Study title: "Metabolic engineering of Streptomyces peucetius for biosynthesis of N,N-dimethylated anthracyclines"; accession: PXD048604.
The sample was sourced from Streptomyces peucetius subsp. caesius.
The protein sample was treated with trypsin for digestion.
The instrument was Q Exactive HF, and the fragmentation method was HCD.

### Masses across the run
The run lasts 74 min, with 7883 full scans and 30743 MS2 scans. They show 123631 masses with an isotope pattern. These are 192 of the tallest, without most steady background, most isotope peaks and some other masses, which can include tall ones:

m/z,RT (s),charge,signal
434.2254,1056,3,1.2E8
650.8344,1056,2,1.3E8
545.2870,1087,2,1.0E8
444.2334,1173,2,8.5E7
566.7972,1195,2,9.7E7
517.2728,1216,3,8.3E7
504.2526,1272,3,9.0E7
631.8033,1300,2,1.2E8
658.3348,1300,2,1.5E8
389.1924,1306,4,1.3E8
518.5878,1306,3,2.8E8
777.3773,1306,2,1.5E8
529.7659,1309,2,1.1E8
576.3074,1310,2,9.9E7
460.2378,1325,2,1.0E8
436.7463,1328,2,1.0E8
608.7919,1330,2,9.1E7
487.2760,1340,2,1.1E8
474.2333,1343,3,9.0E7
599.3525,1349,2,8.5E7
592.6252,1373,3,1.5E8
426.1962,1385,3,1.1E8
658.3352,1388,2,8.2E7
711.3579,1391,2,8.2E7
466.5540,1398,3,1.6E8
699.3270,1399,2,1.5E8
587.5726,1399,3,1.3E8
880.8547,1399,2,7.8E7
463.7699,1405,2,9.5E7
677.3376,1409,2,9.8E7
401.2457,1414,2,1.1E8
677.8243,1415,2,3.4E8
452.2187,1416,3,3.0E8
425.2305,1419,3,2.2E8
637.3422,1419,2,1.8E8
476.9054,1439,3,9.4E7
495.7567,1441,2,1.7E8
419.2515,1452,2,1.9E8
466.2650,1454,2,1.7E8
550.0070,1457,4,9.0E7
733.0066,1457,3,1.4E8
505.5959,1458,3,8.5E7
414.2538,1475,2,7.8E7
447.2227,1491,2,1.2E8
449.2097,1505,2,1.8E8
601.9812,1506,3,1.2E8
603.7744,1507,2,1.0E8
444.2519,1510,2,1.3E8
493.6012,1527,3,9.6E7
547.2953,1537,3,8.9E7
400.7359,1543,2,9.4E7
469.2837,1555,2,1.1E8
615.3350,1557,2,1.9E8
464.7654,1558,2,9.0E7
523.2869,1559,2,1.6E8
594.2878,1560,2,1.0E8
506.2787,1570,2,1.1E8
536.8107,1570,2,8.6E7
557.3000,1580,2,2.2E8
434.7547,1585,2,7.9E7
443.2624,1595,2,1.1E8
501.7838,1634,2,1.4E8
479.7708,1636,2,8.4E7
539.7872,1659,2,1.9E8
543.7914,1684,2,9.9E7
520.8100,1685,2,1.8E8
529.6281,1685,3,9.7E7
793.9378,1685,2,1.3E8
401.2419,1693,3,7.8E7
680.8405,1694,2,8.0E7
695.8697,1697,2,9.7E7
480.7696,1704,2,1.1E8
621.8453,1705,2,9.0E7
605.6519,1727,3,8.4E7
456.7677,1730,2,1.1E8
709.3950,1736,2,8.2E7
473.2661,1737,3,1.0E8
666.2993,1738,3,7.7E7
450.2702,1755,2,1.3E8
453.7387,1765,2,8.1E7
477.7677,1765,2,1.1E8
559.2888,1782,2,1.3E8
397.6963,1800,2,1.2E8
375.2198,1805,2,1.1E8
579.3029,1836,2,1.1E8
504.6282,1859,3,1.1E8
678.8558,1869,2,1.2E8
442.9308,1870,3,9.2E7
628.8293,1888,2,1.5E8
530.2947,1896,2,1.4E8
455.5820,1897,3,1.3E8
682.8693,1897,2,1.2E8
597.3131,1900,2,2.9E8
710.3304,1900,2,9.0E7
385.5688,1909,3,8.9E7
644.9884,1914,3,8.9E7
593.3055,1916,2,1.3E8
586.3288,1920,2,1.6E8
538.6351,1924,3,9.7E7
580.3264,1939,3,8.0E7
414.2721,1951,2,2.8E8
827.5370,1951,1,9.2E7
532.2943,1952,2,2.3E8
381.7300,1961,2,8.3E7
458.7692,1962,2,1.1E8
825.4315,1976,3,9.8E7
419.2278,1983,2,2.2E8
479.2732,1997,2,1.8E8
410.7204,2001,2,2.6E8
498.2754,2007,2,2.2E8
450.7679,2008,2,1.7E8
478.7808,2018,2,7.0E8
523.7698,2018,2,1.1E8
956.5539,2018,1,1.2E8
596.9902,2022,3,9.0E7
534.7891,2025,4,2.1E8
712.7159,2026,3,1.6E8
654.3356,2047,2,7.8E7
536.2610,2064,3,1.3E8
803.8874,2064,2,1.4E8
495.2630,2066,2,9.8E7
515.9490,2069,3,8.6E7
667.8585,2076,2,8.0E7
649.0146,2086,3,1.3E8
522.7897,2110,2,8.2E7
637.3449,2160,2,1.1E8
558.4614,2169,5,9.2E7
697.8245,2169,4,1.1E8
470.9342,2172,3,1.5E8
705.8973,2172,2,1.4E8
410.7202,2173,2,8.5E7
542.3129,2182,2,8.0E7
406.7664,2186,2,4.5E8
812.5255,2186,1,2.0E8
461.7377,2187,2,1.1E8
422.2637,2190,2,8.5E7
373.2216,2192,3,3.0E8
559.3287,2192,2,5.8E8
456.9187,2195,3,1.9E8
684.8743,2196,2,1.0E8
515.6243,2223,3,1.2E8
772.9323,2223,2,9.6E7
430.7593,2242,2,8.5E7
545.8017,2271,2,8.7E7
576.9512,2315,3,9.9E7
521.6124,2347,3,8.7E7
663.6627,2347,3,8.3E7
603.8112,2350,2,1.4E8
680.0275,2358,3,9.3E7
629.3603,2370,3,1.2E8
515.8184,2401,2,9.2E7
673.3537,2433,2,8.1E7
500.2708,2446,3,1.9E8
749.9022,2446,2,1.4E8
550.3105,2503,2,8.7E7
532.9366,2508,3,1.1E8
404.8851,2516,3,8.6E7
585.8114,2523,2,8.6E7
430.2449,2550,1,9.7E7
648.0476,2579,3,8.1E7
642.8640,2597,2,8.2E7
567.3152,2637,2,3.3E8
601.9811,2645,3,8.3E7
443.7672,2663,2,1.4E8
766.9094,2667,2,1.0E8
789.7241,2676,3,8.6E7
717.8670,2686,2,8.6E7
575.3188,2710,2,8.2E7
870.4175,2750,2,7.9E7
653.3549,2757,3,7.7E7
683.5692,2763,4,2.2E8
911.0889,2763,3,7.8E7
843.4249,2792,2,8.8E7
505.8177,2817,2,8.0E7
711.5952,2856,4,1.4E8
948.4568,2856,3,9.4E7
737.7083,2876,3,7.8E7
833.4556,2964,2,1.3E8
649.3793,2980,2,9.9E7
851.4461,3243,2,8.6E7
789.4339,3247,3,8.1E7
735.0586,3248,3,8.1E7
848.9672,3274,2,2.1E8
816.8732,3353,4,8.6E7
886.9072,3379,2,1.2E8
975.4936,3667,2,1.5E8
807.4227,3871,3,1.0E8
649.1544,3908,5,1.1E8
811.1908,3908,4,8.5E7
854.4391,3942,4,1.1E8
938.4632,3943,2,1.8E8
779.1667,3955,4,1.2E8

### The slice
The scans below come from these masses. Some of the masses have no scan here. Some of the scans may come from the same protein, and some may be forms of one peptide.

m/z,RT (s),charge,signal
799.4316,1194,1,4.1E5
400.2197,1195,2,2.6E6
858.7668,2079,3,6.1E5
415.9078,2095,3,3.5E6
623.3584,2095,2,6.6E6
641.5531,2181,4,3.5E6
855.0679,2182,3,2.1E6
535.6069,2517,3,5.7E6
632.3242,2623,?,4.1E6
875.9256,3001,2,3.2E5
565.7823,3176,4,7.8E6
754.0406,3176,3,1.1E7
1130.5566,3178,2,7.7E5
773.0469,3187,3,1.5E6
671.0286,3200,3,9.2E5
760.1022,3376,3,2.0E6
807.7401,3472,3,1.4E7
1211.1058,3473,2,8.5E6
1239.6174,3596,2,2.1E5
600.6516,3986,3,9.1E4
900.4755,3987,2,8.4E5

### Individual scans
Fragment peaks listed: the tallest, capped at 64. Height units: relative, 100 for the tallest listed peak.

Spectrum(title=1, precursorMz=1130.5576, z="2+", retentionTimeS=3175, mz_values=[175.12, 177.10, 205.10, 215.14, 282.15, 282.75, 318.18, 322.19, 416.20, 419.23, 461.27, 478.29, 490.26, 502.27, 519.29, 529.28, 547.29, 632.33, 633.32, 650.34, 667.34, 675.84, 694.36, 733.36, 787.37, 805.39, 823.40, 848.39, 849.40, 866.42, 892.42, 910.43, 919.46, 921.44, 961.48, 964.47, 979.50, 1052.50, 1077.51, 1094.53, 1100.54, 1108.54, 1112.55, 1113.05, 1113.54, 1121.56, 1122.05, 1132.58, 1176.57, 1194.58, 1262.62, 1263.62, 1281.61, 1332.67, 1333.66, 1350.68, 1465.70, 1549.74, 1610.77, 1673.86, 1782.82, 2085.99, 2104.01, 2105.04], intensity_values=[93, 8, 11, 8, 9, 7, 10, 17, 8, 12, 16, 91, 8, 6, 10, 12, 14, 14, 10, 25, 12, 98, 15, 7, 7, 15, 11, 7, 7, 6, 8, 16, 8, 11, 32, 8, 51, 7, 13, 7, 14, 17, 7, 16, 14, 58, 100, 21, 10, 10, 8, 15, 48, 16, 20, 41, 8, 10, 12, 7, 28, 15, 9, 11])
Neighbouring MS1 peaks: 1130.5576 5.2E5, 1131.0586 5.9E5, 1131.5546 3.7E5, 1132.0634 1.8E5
Peak assignments: 175.12 = y1, 478.29 = y3, 650.34 = y5, 866.42 = y7, 979.50 = y8, 1094.53 = y9, 1350.68 = y12, 675.84 = y12(2+), 1465.70 = y13, 733.36 = y13(2+), 921.44 = y17(2+), 205.10 = b2, 318.18 = b3, 419.23 = b4, 547.29 = b6, 694.36 = b7, 910.43 = b9, 1281.61 = b13, 1610.77 = b16, 1782.82 = b18, 2085.99 = b20, 461.27 = y3-NH3, 632.33 = y5-H2O, 633.32 = y5-NH3, 961.48 = y8-H2O, 1262.62 = y11-NH3, 1332.67 = y12-H2O, 1333.66 = y12-NH3, 1549.74 = y14-NH3, 529.28 = b6-H2O, 892.42 = b9-H2O, 1263.62 = b13-H2O, 177.10 = a2, 519.29 = a6, 1121.56 = precursor-H2O(2+), 1122.05 = precursor-NH3(2+), 215.14 = LT internal
Assignment: GFLTGAFTDAGKDLSEGDFRR [99%]

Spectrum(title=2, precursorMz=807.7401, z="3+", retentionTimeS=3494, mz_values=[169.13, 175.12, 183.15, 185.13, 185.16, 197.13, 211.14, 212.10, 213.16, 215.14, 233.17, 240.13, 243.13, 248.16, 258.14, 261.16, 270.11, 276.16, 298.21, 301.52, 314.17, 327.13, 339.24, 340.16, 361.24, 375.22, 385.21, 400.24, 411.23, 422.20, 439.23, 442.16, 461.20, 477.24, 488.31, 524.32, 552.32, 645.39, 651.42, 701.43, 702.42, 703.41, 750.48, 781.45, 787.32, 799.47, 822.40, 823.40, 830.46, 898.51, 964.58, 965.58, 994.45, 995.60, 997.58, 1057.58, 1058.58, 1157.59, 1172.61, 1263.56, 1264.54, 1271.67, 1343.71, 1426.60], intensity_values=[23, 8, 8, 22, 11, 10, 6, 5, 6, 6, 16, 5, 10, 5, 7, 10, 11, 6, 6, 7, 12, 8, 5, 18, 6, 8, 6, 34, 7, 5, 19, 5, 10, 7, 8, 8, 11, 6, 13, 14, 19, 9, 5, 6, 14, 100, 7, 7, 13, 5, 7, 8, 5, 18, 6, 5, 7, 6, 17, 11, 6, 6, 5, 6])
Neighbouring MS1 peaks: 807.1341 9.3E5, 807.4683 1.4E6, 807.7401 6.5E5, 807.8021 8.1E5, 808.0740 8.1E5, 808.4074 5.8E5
Peak assignments: 248.16 = y2, 361.24 = y3, 645.39 = y6, 702.42 = y7, 799.47 = y8, 400.24 = y8(2+), 995.60 = y10, 261.16 = b2, 477.24 = b4, 822.40 = b7, 994.45 = b9, 1263.56 = b12, 1426.60 = b13, 781.45 = y8-H2O, 233.17 = a2, 212.10 = GPG internal, 270.11 = DGP internal, 327.13 = DGPG internal, 340.16 = PGGQ internal, 439.23 = PGGQV internal, 461.20 = DPTF internal, 823.40 = b7 isotope
Assignment: FLTDPTFDGPGDYPVPGGQVLTK [99%]
Probable co-eluting peptide: LALEAPLKQIAVNGGLEGGVIVEK, charge 3, m/z 806.81; its peaks: 185.13 = b2, 276.16 = y2, 298.21 = b3, 375.22 = y3, 488.31 = y4, 830.46 = y8, 964.58 = b9, 1057.58 = y11

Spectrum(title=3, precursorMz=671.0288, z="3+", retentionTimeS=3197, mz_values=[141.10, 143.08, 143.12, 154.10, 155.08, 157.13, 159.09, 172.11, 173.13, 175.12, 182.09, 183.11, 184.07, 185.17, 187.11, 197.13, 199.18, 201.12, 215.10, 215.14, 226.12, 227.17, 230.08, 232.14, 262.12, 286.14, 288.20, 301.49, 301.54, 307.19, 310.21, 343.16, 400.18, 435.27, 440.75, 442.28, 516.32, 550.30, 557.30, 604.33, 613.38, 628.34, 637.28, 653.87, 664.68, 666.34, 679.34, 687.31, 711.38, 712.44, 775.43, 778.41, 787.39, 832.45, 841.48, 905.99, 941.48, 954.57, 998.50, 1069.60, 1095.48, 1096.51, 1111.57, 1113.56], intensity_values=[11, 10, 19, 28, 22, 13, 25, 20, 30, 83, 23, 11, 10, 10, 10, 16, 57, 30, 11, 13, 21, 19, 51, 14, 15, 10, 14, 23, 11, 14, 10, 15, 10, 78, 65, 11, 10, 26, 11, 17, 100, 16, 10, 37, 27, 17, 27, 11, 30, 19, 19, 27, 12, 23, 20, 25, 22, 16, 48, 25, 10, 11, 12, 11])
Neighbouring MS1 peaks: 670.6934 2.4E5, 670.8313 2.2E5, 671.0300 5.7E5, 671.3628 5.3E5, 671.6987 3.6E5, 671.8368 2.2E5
Peak assignments: 175.12 = y1, 232.14 = y2, 516.32 = y5, 613.38 = y6, 307.19 = y6(2+), 712.44 = y7, 841.48 = y8, 954.57 = y9, 1069.60 = y10, 227.17 = b2, 172.11 = y3-NH3(2+), 442.28 = y4-NH3, 310.21 = b3-H2O, 199.18 = a2
Assignment: ILTVDDDGLDLEVPGVKGR [99%]

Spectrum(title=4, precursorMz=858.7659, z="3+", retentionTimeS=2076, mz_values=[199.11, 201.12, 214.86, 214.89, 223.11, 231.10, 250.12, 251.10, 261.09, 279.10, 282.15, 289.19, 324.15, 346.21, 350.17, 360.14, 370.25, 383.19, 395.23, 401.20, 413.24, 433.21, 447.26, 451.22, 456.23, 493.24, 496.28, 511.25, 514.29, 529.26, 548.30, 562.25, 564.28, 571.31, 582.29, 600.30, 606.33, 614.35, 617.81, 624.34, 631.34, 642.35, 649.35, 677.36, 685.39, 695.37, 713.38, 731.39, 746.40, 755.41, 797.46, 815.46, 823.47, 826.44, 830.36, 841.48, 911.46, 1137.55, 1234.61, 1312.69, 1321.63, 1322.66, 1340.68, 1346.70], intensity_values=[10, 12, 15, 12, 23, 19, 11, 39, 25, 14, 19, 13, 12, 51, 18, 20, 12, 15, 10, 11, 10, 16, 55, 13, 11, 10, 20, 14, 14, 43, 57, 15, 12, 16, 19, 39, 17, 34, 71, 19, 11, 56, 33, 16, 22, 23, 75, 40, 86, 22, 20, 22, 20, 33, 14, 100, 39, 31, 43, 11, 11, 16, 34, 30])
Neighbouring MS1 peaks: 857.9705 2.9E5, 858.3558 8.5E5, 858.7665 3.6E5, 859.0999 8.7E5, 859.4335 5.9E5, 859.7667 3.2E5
Peak assignments: 911.46 = y9, 456.23 = y9(2+), 1137.55 = y11, 1234.61 = y12, 617.81 = y12(2+), 1321.63 = y13, 755.41 = b7, 826.44 = b8, 1340.68 = b14, 1322.66 = b14-H2O
Assignment: RLPATTDAPSTAASPPEPAEDRVGPA [60%]; or other [40%]

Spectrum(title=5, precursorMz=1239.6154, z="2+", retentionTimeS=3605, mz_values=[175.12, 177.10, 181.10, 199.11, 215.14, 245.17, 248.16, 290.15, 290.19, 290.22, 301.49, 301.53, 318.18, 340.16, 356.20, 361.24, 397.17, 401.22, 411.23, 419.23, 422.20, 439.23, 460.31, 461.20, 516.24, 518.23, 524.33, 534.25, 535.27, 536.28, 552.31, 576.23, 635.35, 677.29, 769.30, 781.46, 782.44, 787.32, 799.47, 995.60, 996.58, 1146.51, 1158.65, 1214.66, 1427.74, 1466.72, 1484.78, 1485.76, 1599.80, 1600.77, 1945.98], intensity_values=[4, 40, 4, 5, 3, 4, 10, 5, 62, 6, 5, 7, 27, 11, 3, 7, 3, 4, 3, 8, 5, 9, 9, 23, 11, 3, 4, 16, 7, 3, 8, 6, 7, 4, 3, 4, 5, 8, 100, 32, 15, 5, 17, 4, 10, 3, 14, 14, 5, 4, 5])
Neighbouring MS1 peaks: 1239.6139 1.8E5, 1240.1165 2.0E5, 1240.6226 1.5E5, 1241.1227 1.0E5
Compared with scan 2, this peptide measures about 57.02 Da heavier. The peaks in common include scan 2's y2, y3, y8 and y10. Shifted by that mass: that scan's b2 to 318.18, b4 to 534.25.
Peak assignments: 248.16 = y2, 361.24 = y3, 460.31 = y4, 799.47 = y8, 995.60 = y10, 1158.65 = y11, 1427.74 = y14, 1484.78 = y15, 1599.80 = y16, 318.18 = b2, 419.23 = b3, 534.25 = b4, 781.46 = y8-H2O, 782.44 = y8-NH3, 401.22 = b3-H2O, 516.24 = b4-H2O, 177.10 = a1, 290.19 = a2, 181.10 = PT-H2O internal, 199.11 = PT internal, 215.14 = LT internal, 340.16 = PGGQ internal, 439.23 = PGGQV internal, 461.20 = DPTF internal, 518.23 = PTFDG internal, 536.28 = PVPGGQ internal, 552.31 = PGGQVL internal
Assignment: [+57.0215]-FLTDPTFDGPGDYPVPGGQVLTK [75%]; or other [25%]

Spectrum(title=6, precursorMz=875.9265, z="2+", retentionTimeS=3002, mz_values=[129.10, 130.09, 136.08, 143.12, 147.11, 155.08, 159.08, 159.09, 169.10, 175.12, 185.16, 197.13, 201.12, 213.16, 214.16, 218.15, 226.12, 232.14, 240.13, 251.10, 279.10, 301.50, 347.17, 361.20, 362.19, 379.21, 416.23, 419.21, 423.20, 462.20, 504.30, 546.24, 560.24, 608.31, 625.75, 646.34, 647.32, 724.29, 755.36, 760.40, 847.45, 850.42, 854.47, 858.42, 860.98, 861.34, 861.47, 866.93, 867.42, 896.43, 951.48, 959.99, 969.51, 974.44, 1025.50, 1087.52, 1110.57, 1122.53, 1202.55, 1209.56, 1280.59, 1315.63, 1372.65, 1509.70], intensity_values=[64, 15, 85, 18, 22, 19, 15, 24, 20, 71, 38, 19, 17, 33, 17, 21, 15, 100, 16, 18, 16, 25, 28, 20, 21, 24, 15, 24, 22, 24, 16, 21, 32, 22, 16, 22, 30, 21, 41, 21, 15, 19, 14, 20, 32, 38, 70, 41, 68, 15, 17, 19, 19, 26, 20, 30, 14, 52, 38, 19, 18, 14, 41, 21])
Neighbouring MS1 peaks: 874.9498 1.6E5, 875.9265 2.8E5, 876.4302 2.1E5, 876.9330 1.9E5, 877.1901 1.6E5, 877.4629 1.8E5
Peak assignments: 175.12 = y1, 232.14 = y2, 347.17 = y3, 462.20 = y4, 724.29 = y6, 861.34 = y7, 974.44 = y8, 1087.52 = y9, 1202.55 = y10, 1315.63 = y11, 1372.65 = y12, 1509.70 = y13, 755.36 = y13(2+), 379.21 = b3, 361.20 = b3-H2O, 362.19 = b3-NH3, 419.21 = b4-NH3, 646.34 = b6-H2O, 647.32 = b6-NH3, 760.40 = b7-NH3, 214.16 = a2, 866.93 = precursor-H2O(2+), 867.42 = precursor-NH3(2+), 423.20 = HGID internal
Assignment: QIHGIDLLHFDDDGR [90%]

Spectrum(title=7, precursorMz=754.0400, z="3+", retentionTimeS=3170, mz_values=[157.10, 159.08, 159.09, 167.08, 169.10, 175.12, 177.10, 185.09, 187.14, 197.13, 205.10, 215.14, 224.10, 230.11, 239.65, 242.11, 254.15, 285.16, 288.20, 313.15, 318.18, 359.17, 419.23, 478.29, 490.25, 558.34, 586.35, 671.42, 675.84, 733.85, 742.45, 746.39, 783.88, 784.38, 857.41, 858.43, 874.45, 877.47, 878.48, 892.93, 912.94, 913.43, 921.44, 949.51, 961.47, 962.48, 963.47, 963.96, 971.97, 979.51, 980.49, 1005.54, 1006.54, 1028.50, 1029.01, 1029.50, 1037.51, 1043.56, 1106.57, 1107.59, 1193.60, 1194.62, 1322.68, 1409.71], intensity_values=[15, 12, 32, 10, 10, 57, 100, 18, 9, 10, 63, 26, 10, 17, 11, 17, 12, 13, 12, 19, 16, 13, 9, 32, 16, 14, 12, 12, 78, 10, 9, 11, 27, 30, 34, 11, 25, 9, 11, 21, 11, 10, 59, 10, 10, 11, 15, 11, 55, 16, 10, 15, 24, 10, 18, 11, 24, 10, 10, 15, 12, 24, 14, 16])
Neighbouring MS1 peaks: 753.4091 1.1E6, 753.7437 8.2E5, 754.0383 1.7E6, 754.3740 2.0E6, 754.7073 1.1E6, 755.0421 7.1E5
The same neutral mass as scan 1, at another charge and at about the same time. Recurring here: that scan's b2, b3, b4, y1, y3, y8, y12(2+) and y17(2+).
Peak assignments: 175.12 = y1, 478.29 = y3, 239.65 = y3(2+), 979.51 = y8, 490.25 = y8(2+), 675.84 = y12(2+), 783.88 = y14(2+), 857.41 = y15(2+), 892.93 = y16(2+), 921.44 = y17(2+), 971.97 = y18(2+), 1028.50 = y19(2+), 205.10 = b2, 318.18 = b3, 419.23 = b4, 961.47 = y8-H2O, 962.48 = y8-NH3, 912.94 = y17-NH3(2+), 963.47 = b10-H2O, 177.10 = a2, 159.08 = TG internal, 187.14 = LT-CO internal, 197.13 = LT-H2O internal, 215.14 = LT internal, 230.11 = TGA internal, 784.38 = y14(2+) isotope
Assignment: GFLTGAFTDAGKDLSEGDFRR [99%]

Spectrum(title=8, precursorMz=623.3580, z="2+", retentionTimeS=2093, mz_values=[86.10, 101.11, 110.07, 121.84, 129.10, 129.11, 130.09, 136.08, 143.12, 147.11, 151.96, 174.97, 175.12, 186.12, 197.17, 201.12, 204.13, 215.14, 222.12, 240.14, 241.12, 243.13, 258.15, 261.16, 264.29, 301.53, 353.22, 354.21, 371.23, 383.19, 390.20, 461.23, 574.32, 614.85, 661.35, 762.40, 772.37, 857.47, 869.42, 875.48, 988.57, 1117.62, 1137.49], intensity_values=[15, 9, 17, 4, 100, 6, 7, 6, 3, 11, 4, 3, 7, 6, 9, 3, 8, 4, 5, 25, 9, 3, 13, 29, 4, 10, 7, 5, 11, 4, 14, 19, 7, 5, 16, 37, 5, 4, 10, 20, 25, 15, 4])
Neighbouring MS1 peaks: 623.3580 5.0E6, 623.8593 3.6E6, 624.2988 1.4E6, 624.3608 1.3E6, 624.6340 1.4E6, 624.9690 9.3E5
Peak assignments: 147.11 = y1, 204.13 = y2, 261.16 = y3, 390.20 = y4, 461.23 = y5, 574.32 = y6, 661.35 = y7, 762.40 = y8, 875.48 = y9, 988.57 = y10, 1117.62 = y11, 258.15 = b2, 371.23 = b3, 129.10 = y1-H2O, 130.09 = y1-NH3, 186.12 = y2-H2O, 857.47 = y9-H2O, 240.14 = b2-H2O, 241.12 = b2-NH3, 353.22 = b3-H2O, 354.21 = b3-NH3, 101.11 = a1, 614.85 = precursor-NH3(2+), 201.12 = SI internal, 215.14 = LT internal, 243.13 = EL internal, 86.10 = Imm-L/I
Assignment: KELLTSIAEGGK [99%]

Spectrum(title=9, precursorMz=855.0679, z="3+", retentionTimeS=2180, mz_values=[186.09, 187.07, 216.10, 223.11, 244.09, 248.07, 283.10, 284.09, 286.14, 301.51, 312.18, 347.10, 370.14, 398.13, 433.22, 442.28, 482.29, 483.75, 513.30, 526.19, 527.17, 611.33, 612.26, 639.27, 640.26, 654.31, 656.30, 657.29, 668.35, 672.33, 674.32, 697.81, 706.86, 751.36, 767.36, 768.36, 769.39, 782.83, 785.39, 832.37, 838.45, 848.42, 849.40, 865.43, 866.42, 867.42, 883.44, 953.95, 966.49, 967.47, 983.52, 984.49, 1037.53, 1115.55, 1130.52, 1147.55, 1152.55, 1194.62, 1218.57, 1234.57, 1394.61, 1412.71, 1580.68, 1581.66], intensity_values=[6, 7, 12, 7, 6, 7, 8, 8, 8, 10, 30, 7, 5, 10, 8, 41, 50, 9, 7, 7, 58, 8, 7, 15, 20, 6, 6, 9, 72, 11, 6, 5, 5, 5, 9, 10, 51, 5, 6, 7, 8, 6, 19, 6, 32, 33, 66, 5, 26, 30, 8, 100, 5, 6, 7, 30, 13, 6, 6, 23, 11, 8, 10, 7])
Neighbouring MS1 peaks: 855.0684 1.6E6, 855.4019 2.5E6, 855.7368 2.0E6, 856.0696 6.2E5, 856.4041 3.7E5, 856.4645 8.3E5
Peak assignments: 312.18 = y2, 482.29 = y4, 611.33 = y5, 668.35 = y6, 769.39 = y7, 883.44 = y8, 984.49 = y9, 1147.55 = y10, 1234.57 = y11, 1394.61 = y12, 697.81 = y12(2+), 1580.68 = y14, 953.95 = y17(2+), 186.09 = b2, 657.29 = b6, 785.39 = b7, 983.52 = b9, 865.43 = y8-H2O, 433.22 = y8-H2O(2+), 967.47 = y9-NH3, 1130.52 = y10-NH3, 283.10 = b3-H2O, 284.09 = b3-NH3, 398.13 = b4-NH3, 526.19 = b5-H2O, 527.17 = b5-NH3, 639.27 = b6-H2O, 640.26 = b6-NH3, 767.36 = b7-H2O, 768.36 = b7-NH3, 866.42 = b8-H2O, 867.42 = b8-NH3, 966.49 = b9-NH3, 483.75 = b9-NH3(2+), 1037.53 = b10-NH3, 1152.55 = b11-NH3, 656.30 = b12-H2O(2+), 832.37 = b15-NH3(2+), 849.40 = precursor-NH3(3+), 187.07 = AD internal, 216.10 = TN internal, 244.09 = NE internal, 248.07 = C[+57.0215]S internal, 286.14 = VAD internal, 347.10 = ADC[+57.0215] internal
Assignment: QGDNELKVVADC[+57.0215]SYTNTGEGLHR [99%]

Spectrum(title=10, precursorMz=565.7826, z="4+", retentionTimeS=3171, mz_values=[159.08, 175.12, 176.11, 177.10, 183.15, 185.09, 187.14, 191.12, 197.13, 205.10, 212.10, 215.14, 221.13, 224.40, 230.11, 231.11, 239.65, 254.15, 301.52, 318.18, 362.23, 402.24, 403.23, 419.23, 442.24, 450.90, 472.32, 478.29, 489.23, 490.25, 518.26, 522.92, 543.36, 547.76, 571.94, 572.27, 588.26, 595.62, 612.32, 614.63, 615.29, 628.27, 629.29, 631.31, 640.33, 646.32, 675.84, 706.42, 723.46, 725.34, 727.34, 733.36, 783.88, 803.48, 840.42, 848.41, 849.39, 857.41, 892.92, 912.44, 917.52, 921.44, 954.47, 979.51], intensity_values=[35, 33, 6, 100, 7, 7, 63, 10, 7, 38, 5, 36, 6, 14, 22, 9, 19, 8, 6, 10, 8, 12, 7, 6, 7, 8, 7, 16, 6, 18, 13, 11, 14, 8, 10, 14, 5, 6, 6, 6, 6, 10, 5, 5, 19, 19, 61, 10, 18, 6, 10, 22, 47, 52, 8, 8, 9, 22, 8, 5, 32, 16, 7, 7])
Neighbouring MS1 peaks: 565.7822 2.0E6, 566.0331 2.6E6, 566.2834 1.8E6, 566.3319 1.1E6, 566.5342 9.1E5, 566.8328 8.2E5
Same neutral mass as scan 1, in a different charge state and at about the same time. Recurring here: scan 1's b2, b3, b4, y1, y3, y12(2+), y13(2+) and y17(2+).
Peak assignments: 175.12 = y1, 478.29 = y3, 239.65 = y3(2+), 490.25 = y8(2+), 547.76 = y9(2+), 640.33 = y11(2+), 675.84 = y12(2+), 450.90 = y12(3+), 733.36 = y13(2+), 489.23 = y13(3+), 783.88 = y14(2+), 522.92 = y14(3+), 857.41 = y15(2+), 571.94 = y15(3+), 892.92 = y16(2+), 595.62 = y16(3+), 921.44 = y17(2+), 614.63 = y17(3+), 205.10 = b2, 318.18 = b3, 419.23 = b4, 848.41 = y7-H2O, 849.39 = y7-NH3, 631.31 = y11-H2O(2+), 912.44 = y17-H2O(2+), 177.10 = a2, 159.08 = TG internal, 187.14 = LT-CO internal, 197.13 = LT-H2O internal, 212.10 = TGA-H2O internal, 215.14 = LT internal, 230.11 = TGA internal, 572.27 = y15(3+) isotope
Assignment: GFLTGAFTDAGKDLSEGDFRR [99%]

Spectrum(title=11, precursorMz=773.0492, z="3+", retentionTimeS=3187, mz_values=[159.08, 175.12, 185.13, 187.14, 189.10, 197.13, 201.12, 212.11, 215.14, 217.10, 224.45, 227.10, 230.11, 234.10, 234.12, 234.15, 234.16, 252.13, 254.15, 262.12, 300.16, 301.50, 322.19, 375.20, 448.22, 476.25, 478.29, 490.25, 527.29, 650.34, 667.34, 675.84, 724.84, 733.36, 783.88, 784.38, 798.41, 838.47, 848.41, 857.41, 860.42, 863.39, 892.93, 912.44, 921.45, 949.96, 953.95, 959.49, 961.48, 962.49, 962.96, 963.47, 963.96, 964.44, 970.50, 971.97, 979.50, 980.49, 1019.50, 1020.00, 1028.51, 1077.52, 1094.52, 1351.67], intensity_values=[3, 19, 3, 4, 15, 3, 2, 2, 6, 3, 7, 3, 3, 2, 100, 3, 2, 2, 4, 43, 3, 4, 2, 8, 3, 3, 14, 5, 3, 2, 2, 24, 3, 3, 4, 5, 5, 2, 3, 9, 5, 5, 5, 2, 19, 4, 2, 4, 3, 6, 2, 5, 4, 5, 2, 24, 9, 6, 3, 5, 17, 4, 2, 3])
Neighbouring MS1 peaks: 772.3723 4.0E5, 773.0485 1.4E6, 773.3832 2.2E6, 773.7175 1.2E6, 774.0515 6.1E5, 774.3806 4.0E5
Compared with scan 10, this peptide measures about 57.02 Da heavier. Recurring here: scan 10's y3, y8(2+), y12(2+), y13(2+), y14(2+), y15(2+), y16(2+) and y17(2+). Moved by the same mass: that scan's b2 to 262.12, b3 to 375.20, b4 to 476.25.
Peak assignments: 175.12 = y1, 478.29 = y3, 650.34 = y5, 979.50 = y8, 490.25 = y8(2+), 1094.52 = y9, 675.84 = y12(2+), 733.36 = y13(2+), 783.88 = y14(2+), 857.41 = y15(2+), 892.93 = y16(2+), 921.45 = y17(2+), 971.97 = y18(2+), 1028.51 = y19(2+), 262.12 = b2, 375.20 = b3, 476.25 = b4, 848.41 = y7-H2O, 961.48 = y8-H2O, 724.84 = y13-NH3(2+), 912.44 = y17-H2O(2+), 962.96 = y18-H2O(2+), 1019.50 = y19-H2O(2+), 1020.00 = y19-NH3(2+), 234.12 = a2, 159.08 = TG internal, 187.14 = LT-CO internal, 197.13 = LT-H2O internal, 201.12 = LS internal, 215.14 = LT internal, 230.11 = TGA internal, 784.38 = y14(2+) isotope
Assignment: [+57.0215]-GFLTGAFTDAGKDLSEGDFRR [70%]; or other [30%]

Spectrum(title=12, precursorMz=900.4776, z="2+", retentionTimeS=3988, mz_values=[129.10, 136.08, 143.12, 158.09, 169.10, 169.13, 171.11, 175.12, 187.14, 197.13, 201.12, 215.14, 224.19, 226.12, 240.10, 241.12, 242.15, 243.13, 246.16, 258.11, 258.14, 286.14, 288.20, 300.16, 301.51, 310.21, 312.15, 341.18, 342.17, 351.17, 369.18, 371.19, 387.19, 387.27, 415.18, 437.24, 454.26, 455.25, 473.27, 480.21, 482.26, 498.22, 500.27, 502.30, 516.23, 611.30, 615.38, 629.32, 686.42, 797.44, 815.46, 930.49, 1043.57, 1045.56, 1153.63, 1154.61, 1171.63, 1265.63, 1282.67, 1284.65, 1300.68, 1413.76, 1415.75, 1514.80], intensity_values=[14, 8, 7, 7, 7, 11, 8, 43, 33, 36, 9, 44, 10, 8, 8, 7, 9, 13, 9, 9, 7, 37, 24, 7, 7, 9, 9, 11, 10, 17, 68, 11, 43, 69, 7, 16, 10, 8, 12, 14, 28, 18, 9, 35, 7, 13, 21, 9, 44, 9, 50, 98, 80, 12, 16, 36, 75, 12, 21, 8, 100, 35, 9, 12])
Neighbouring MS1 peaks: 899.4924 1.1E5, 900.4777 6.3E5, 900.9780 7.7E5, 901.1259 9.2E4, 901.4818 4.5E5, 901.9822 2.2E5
Peak assignments: 175.12 = y1, 288.20 = y2, 387.27 = y3, 502.30 = y4, 615.38 = y5, 686.42 = y6, 815.46 = y7, 930.49 = y8, 1043.57 = y9, 1171.63 = y10, 1300.68 = y11, 1413.76 = y12, 1514.80 = y13, 286.14 = b3, 387.19 = b4, 500.27 = b5, 629.32 = b6, 158.09 = y1-NH3, 797.44 = y7-H2O, 1153.63 = y10-H2O, 1154.61 = y10-NH3, 1282.67 = y11-H2O, 369.18 = b4-H2O, 482.26 = b5-H2O, 611.30 = b6-H2O, 258.14 = a3, 187.14 = LT-CO internal, 197.13 = LT-H2O internal, 215.14 = LT internal, 240.10 = EQ-H2O internal, 242.15 = QL internal, 243.13 = LE internal, 258.11 = EQ internal, 300.16 = ALD internal, 371.19 = LEQ internal
Assignment: GDLTLEQLDEALDVLR [99%]

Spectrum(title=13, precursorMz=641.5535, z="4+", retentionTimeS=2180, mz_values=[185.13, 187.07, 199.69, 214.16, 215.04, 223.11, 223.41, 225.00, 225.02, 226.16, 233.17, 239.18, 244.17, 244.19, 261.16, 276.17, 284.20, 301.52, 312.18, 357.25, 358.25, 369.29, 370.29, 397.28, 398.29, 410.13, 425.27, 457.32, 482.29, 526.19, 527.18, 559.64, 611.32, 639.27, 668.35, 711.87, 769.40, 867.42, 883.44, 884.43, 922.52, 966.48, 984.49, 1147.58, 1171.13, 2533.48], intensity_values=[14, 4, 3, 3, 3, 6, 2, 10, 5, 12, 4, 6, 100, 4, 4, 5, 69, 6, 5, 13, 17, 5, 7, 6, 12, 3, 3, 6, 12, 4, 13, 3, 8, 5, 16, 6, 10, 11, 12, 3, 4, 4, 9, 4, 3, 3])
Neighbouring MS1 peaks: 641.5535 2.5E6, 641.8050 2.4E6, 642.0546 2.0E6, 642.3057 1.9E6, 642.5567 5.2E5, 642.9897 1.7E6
The same neutral mass as scan 9, in a different charge state and at about the same time. Shared peaks include that scan's y2, y4, y5, y6, y7, y8 and y9.
Peak assignments: 312.18 = y2, 482.29 = y4, 611.32 = y5, 668.35 = y6, 769.40 = y7, 883.44 = y8, 984.49 = y9, 526.19 = b5-H2O, 527.18 = b5-NH3, 639.27 = b6-H2O, 867.42 = b8-NH3, 966.48 = b9-NH3
Assignment: QGDNELKVVADC[+57.0215]SYTNTGEGLHR [90%]

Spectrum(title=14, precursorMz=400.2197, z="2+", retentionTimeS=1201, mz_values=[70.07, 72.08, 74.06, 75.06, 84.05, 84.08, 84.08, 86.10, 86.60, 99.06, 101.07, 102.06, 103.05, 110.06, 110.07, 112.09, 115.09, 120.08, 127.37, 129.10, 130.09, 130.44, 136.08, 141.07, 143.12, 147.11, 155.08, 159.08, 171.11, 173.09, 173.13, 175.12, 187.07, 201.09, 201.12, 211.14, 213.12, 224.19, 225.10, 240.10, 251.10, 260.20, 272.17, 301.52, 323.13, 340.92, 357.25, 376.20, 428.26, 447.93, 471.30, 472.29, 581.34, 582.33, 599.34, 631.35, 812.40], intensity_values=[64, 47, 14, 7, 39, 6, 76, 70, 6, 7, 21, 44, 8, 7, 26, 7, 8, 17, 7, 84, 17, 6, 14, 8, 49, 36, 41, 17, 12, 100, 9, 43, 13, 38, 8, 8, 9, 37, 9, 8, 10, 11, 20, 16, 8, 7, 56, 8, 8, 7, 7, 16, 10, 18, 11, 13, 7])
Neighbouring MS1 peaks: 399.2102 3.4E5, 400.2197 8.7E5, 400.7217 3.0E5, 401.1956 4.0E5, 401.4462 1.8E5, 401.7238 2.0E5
Peak assignments: 147.11 = y1, 260.20 = y2, 357.25 = y3, 471.30 = y4, 201.09 = b2, 129.10 = y1-H2O, 130.09 = y1-NH3, 582.33 = y5-NH3, 173.09 = a2, 70.07 = Imm-P, 84.05 = Imm-E-H2O, 84.08 = Imm-K-NH3, 86.10 = Imm-L/I, 101.07 = Imm-Q, 102.06 = Imm-E
Assignment: AEQNPLK [99%]

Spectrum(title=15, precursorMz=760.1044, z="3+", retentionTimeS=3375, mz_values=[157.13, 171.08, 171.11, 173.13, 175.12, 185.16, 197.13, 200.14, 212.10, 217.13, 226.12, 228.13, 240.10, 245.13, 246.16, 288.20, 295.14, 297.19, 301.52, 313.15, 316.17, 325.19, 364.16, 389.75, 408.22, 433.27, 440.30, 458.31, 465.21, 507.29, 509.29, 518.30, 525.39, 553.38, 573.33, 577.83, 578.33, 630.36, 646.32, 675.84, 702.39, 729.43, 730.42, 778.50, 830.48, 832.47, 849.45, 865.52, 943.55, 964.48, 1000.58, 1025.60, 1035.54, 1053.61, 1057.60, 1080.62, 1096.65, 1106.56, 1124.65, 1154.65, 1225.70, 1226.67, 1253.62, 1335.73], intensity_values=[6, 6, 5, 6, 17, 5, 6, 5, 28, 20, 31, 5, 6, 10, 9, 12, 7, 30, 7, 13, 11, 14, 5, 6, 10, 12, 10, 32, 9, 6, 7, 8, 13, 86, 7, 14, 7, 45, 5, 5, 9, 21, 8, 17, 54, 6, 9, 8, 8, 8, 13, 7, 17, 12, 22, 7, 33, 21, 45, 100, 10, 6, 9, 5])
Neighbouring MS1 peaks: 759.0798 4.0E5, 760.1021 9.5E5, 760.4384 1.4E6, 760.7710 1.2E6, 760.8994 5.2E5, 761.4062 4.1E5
Peak assignments: 175.12 = y1, 246.16 = y2, 458.31 = y4, 573.33 = y5, 630.36 = y6, 729.43 = y7, 830.48 = y8, 1000.58 = y10, 1057.60 = y11, 1154.65 = y12, 577.83 = y12(2+), 1225.70 = y13, 440.30 = b4, 553.38 = b5, 778.50 = b7, 389.75 = b7(2+), 865.52 = b8, 433.27 = b8(2+), 1053.61 = b10, 1124.65 = b11, 1335.73 = b14, 518.30 = b10-H2O(2+), 525.39 = a5, 1096.65 = a11, 171.11 = LG internal, 212.10 = PGG internal, 226.12 = PQ internal, 228.13 = GGI internal, 295.14 = PQS-H2O internal, 313.15 = PQS internal, 325.19 = PGGI internal
Assignment: RLGLLPQSSTAPGGITVGDLVAR [99%]

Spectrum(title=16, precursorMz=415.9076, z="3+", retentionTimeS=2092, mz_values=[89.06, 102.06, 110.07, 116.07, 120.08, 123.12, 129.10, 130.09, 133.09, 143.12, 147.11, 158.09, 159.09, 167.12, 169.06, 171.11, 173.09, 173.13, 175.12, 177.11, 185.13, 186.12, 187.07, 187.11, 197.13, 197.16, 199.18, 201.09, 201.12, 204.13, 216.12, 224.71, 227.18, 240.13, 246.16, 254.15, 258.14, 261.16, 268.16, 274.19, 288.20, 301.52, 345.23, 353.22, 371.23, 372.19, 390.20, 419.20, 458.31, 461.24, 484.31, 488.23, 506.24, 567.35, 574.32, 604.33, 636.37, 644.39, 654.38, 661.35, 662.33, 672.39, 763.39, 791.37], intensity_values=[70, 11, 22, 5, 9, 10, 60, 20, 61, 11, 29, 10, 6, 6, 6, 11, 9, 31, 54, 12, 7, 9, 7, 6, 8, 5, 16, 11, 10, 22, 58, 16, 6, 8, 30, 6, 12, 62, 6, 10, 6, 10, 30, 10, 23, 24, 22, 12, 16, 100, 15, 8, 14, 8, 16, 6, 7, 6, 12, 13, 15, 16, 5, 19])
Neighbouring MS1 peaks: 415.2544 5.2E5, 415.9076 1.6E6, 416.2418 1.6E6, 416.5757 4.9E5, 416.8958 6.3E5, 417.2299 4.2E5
Same neutral mass as scan 8, in a different charge state and at about the same time. Recurring here: scan 8's b3, y1, y2, y3, y4, y5, y6 and y7.
Peak assignments: 147.11 = y1, 204.13 = y2, 261.16 = y3, 390.20 = y4, 461.24 = y5, 574.32 = y6, 661.35 = y7, 258.14 = b2, 371.23 = b3, 484.31 = b4, 672.39 = b6, 129.10 = y1-H2O, 130.09 = y1-NH3, 186.12 = y2-H2O, 187.11 = y2-NH3, 372.19 = y4-H2O, 240.13 = b2-H2O, 353.22 = b3-H2O, 177.11 = b3-H2O(2+), 567.35 = b5-H2O, 654.38 = b6-H2O, 102.06 = Imm-E
Assignment: KELLTSIAEGGK [99%]

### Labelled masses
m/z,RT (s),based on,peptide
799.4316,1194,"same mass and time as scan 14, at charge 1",AEQNPLK
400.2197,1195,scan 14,AEQNPLK
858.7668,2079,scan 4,RLPATTDAPSTAASPPEPAEDRVGPA (uncertain)
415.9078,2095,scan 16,KELLTSIAEGGK
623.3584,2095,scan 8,KELLTSIAEGGK
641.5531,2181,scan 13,QGDNELKVVADC[+57.0215]SYTNTGEGLHR
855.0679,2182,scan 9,QGDNELKVVADC[+57.0215]SYTNTGEGLHR
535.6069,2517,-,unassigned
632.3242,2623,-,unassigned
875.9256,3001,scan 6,QIHGIDLLHFDDDGR
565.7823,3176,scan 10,GFLTGAFTDAGKDLSEGDFRR
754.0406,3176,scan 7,GFLTGAFTDAGKDLSEGDFRR
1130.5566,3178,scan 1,GFLTGAFTDAGKDLSEGDFRR
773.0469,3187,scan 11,[+57.0215]-GFLTGAFTDAGKDLSEGDFRR (uncertain)
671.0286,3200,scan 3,ILTVDDDGLDLEVPGVKGR
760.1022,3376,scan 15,RLGLLPQSSTAPGGITVGDLVAR
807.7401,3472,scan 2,FLTDPTFDGPGDYPVPGGQVLTK
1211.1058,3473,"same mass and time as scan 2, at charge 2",FLTDPTFDGPGDYPVPGGQVLTK
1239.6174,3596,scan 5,[+57.0215]-FLTDPTFDGPGDYPVPGGQVLTK (uncertain)
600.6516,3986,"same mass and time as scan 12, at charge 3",GDLTLEQLDEALDVLR
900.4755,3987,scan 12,GDLTLEQLDEALDVLR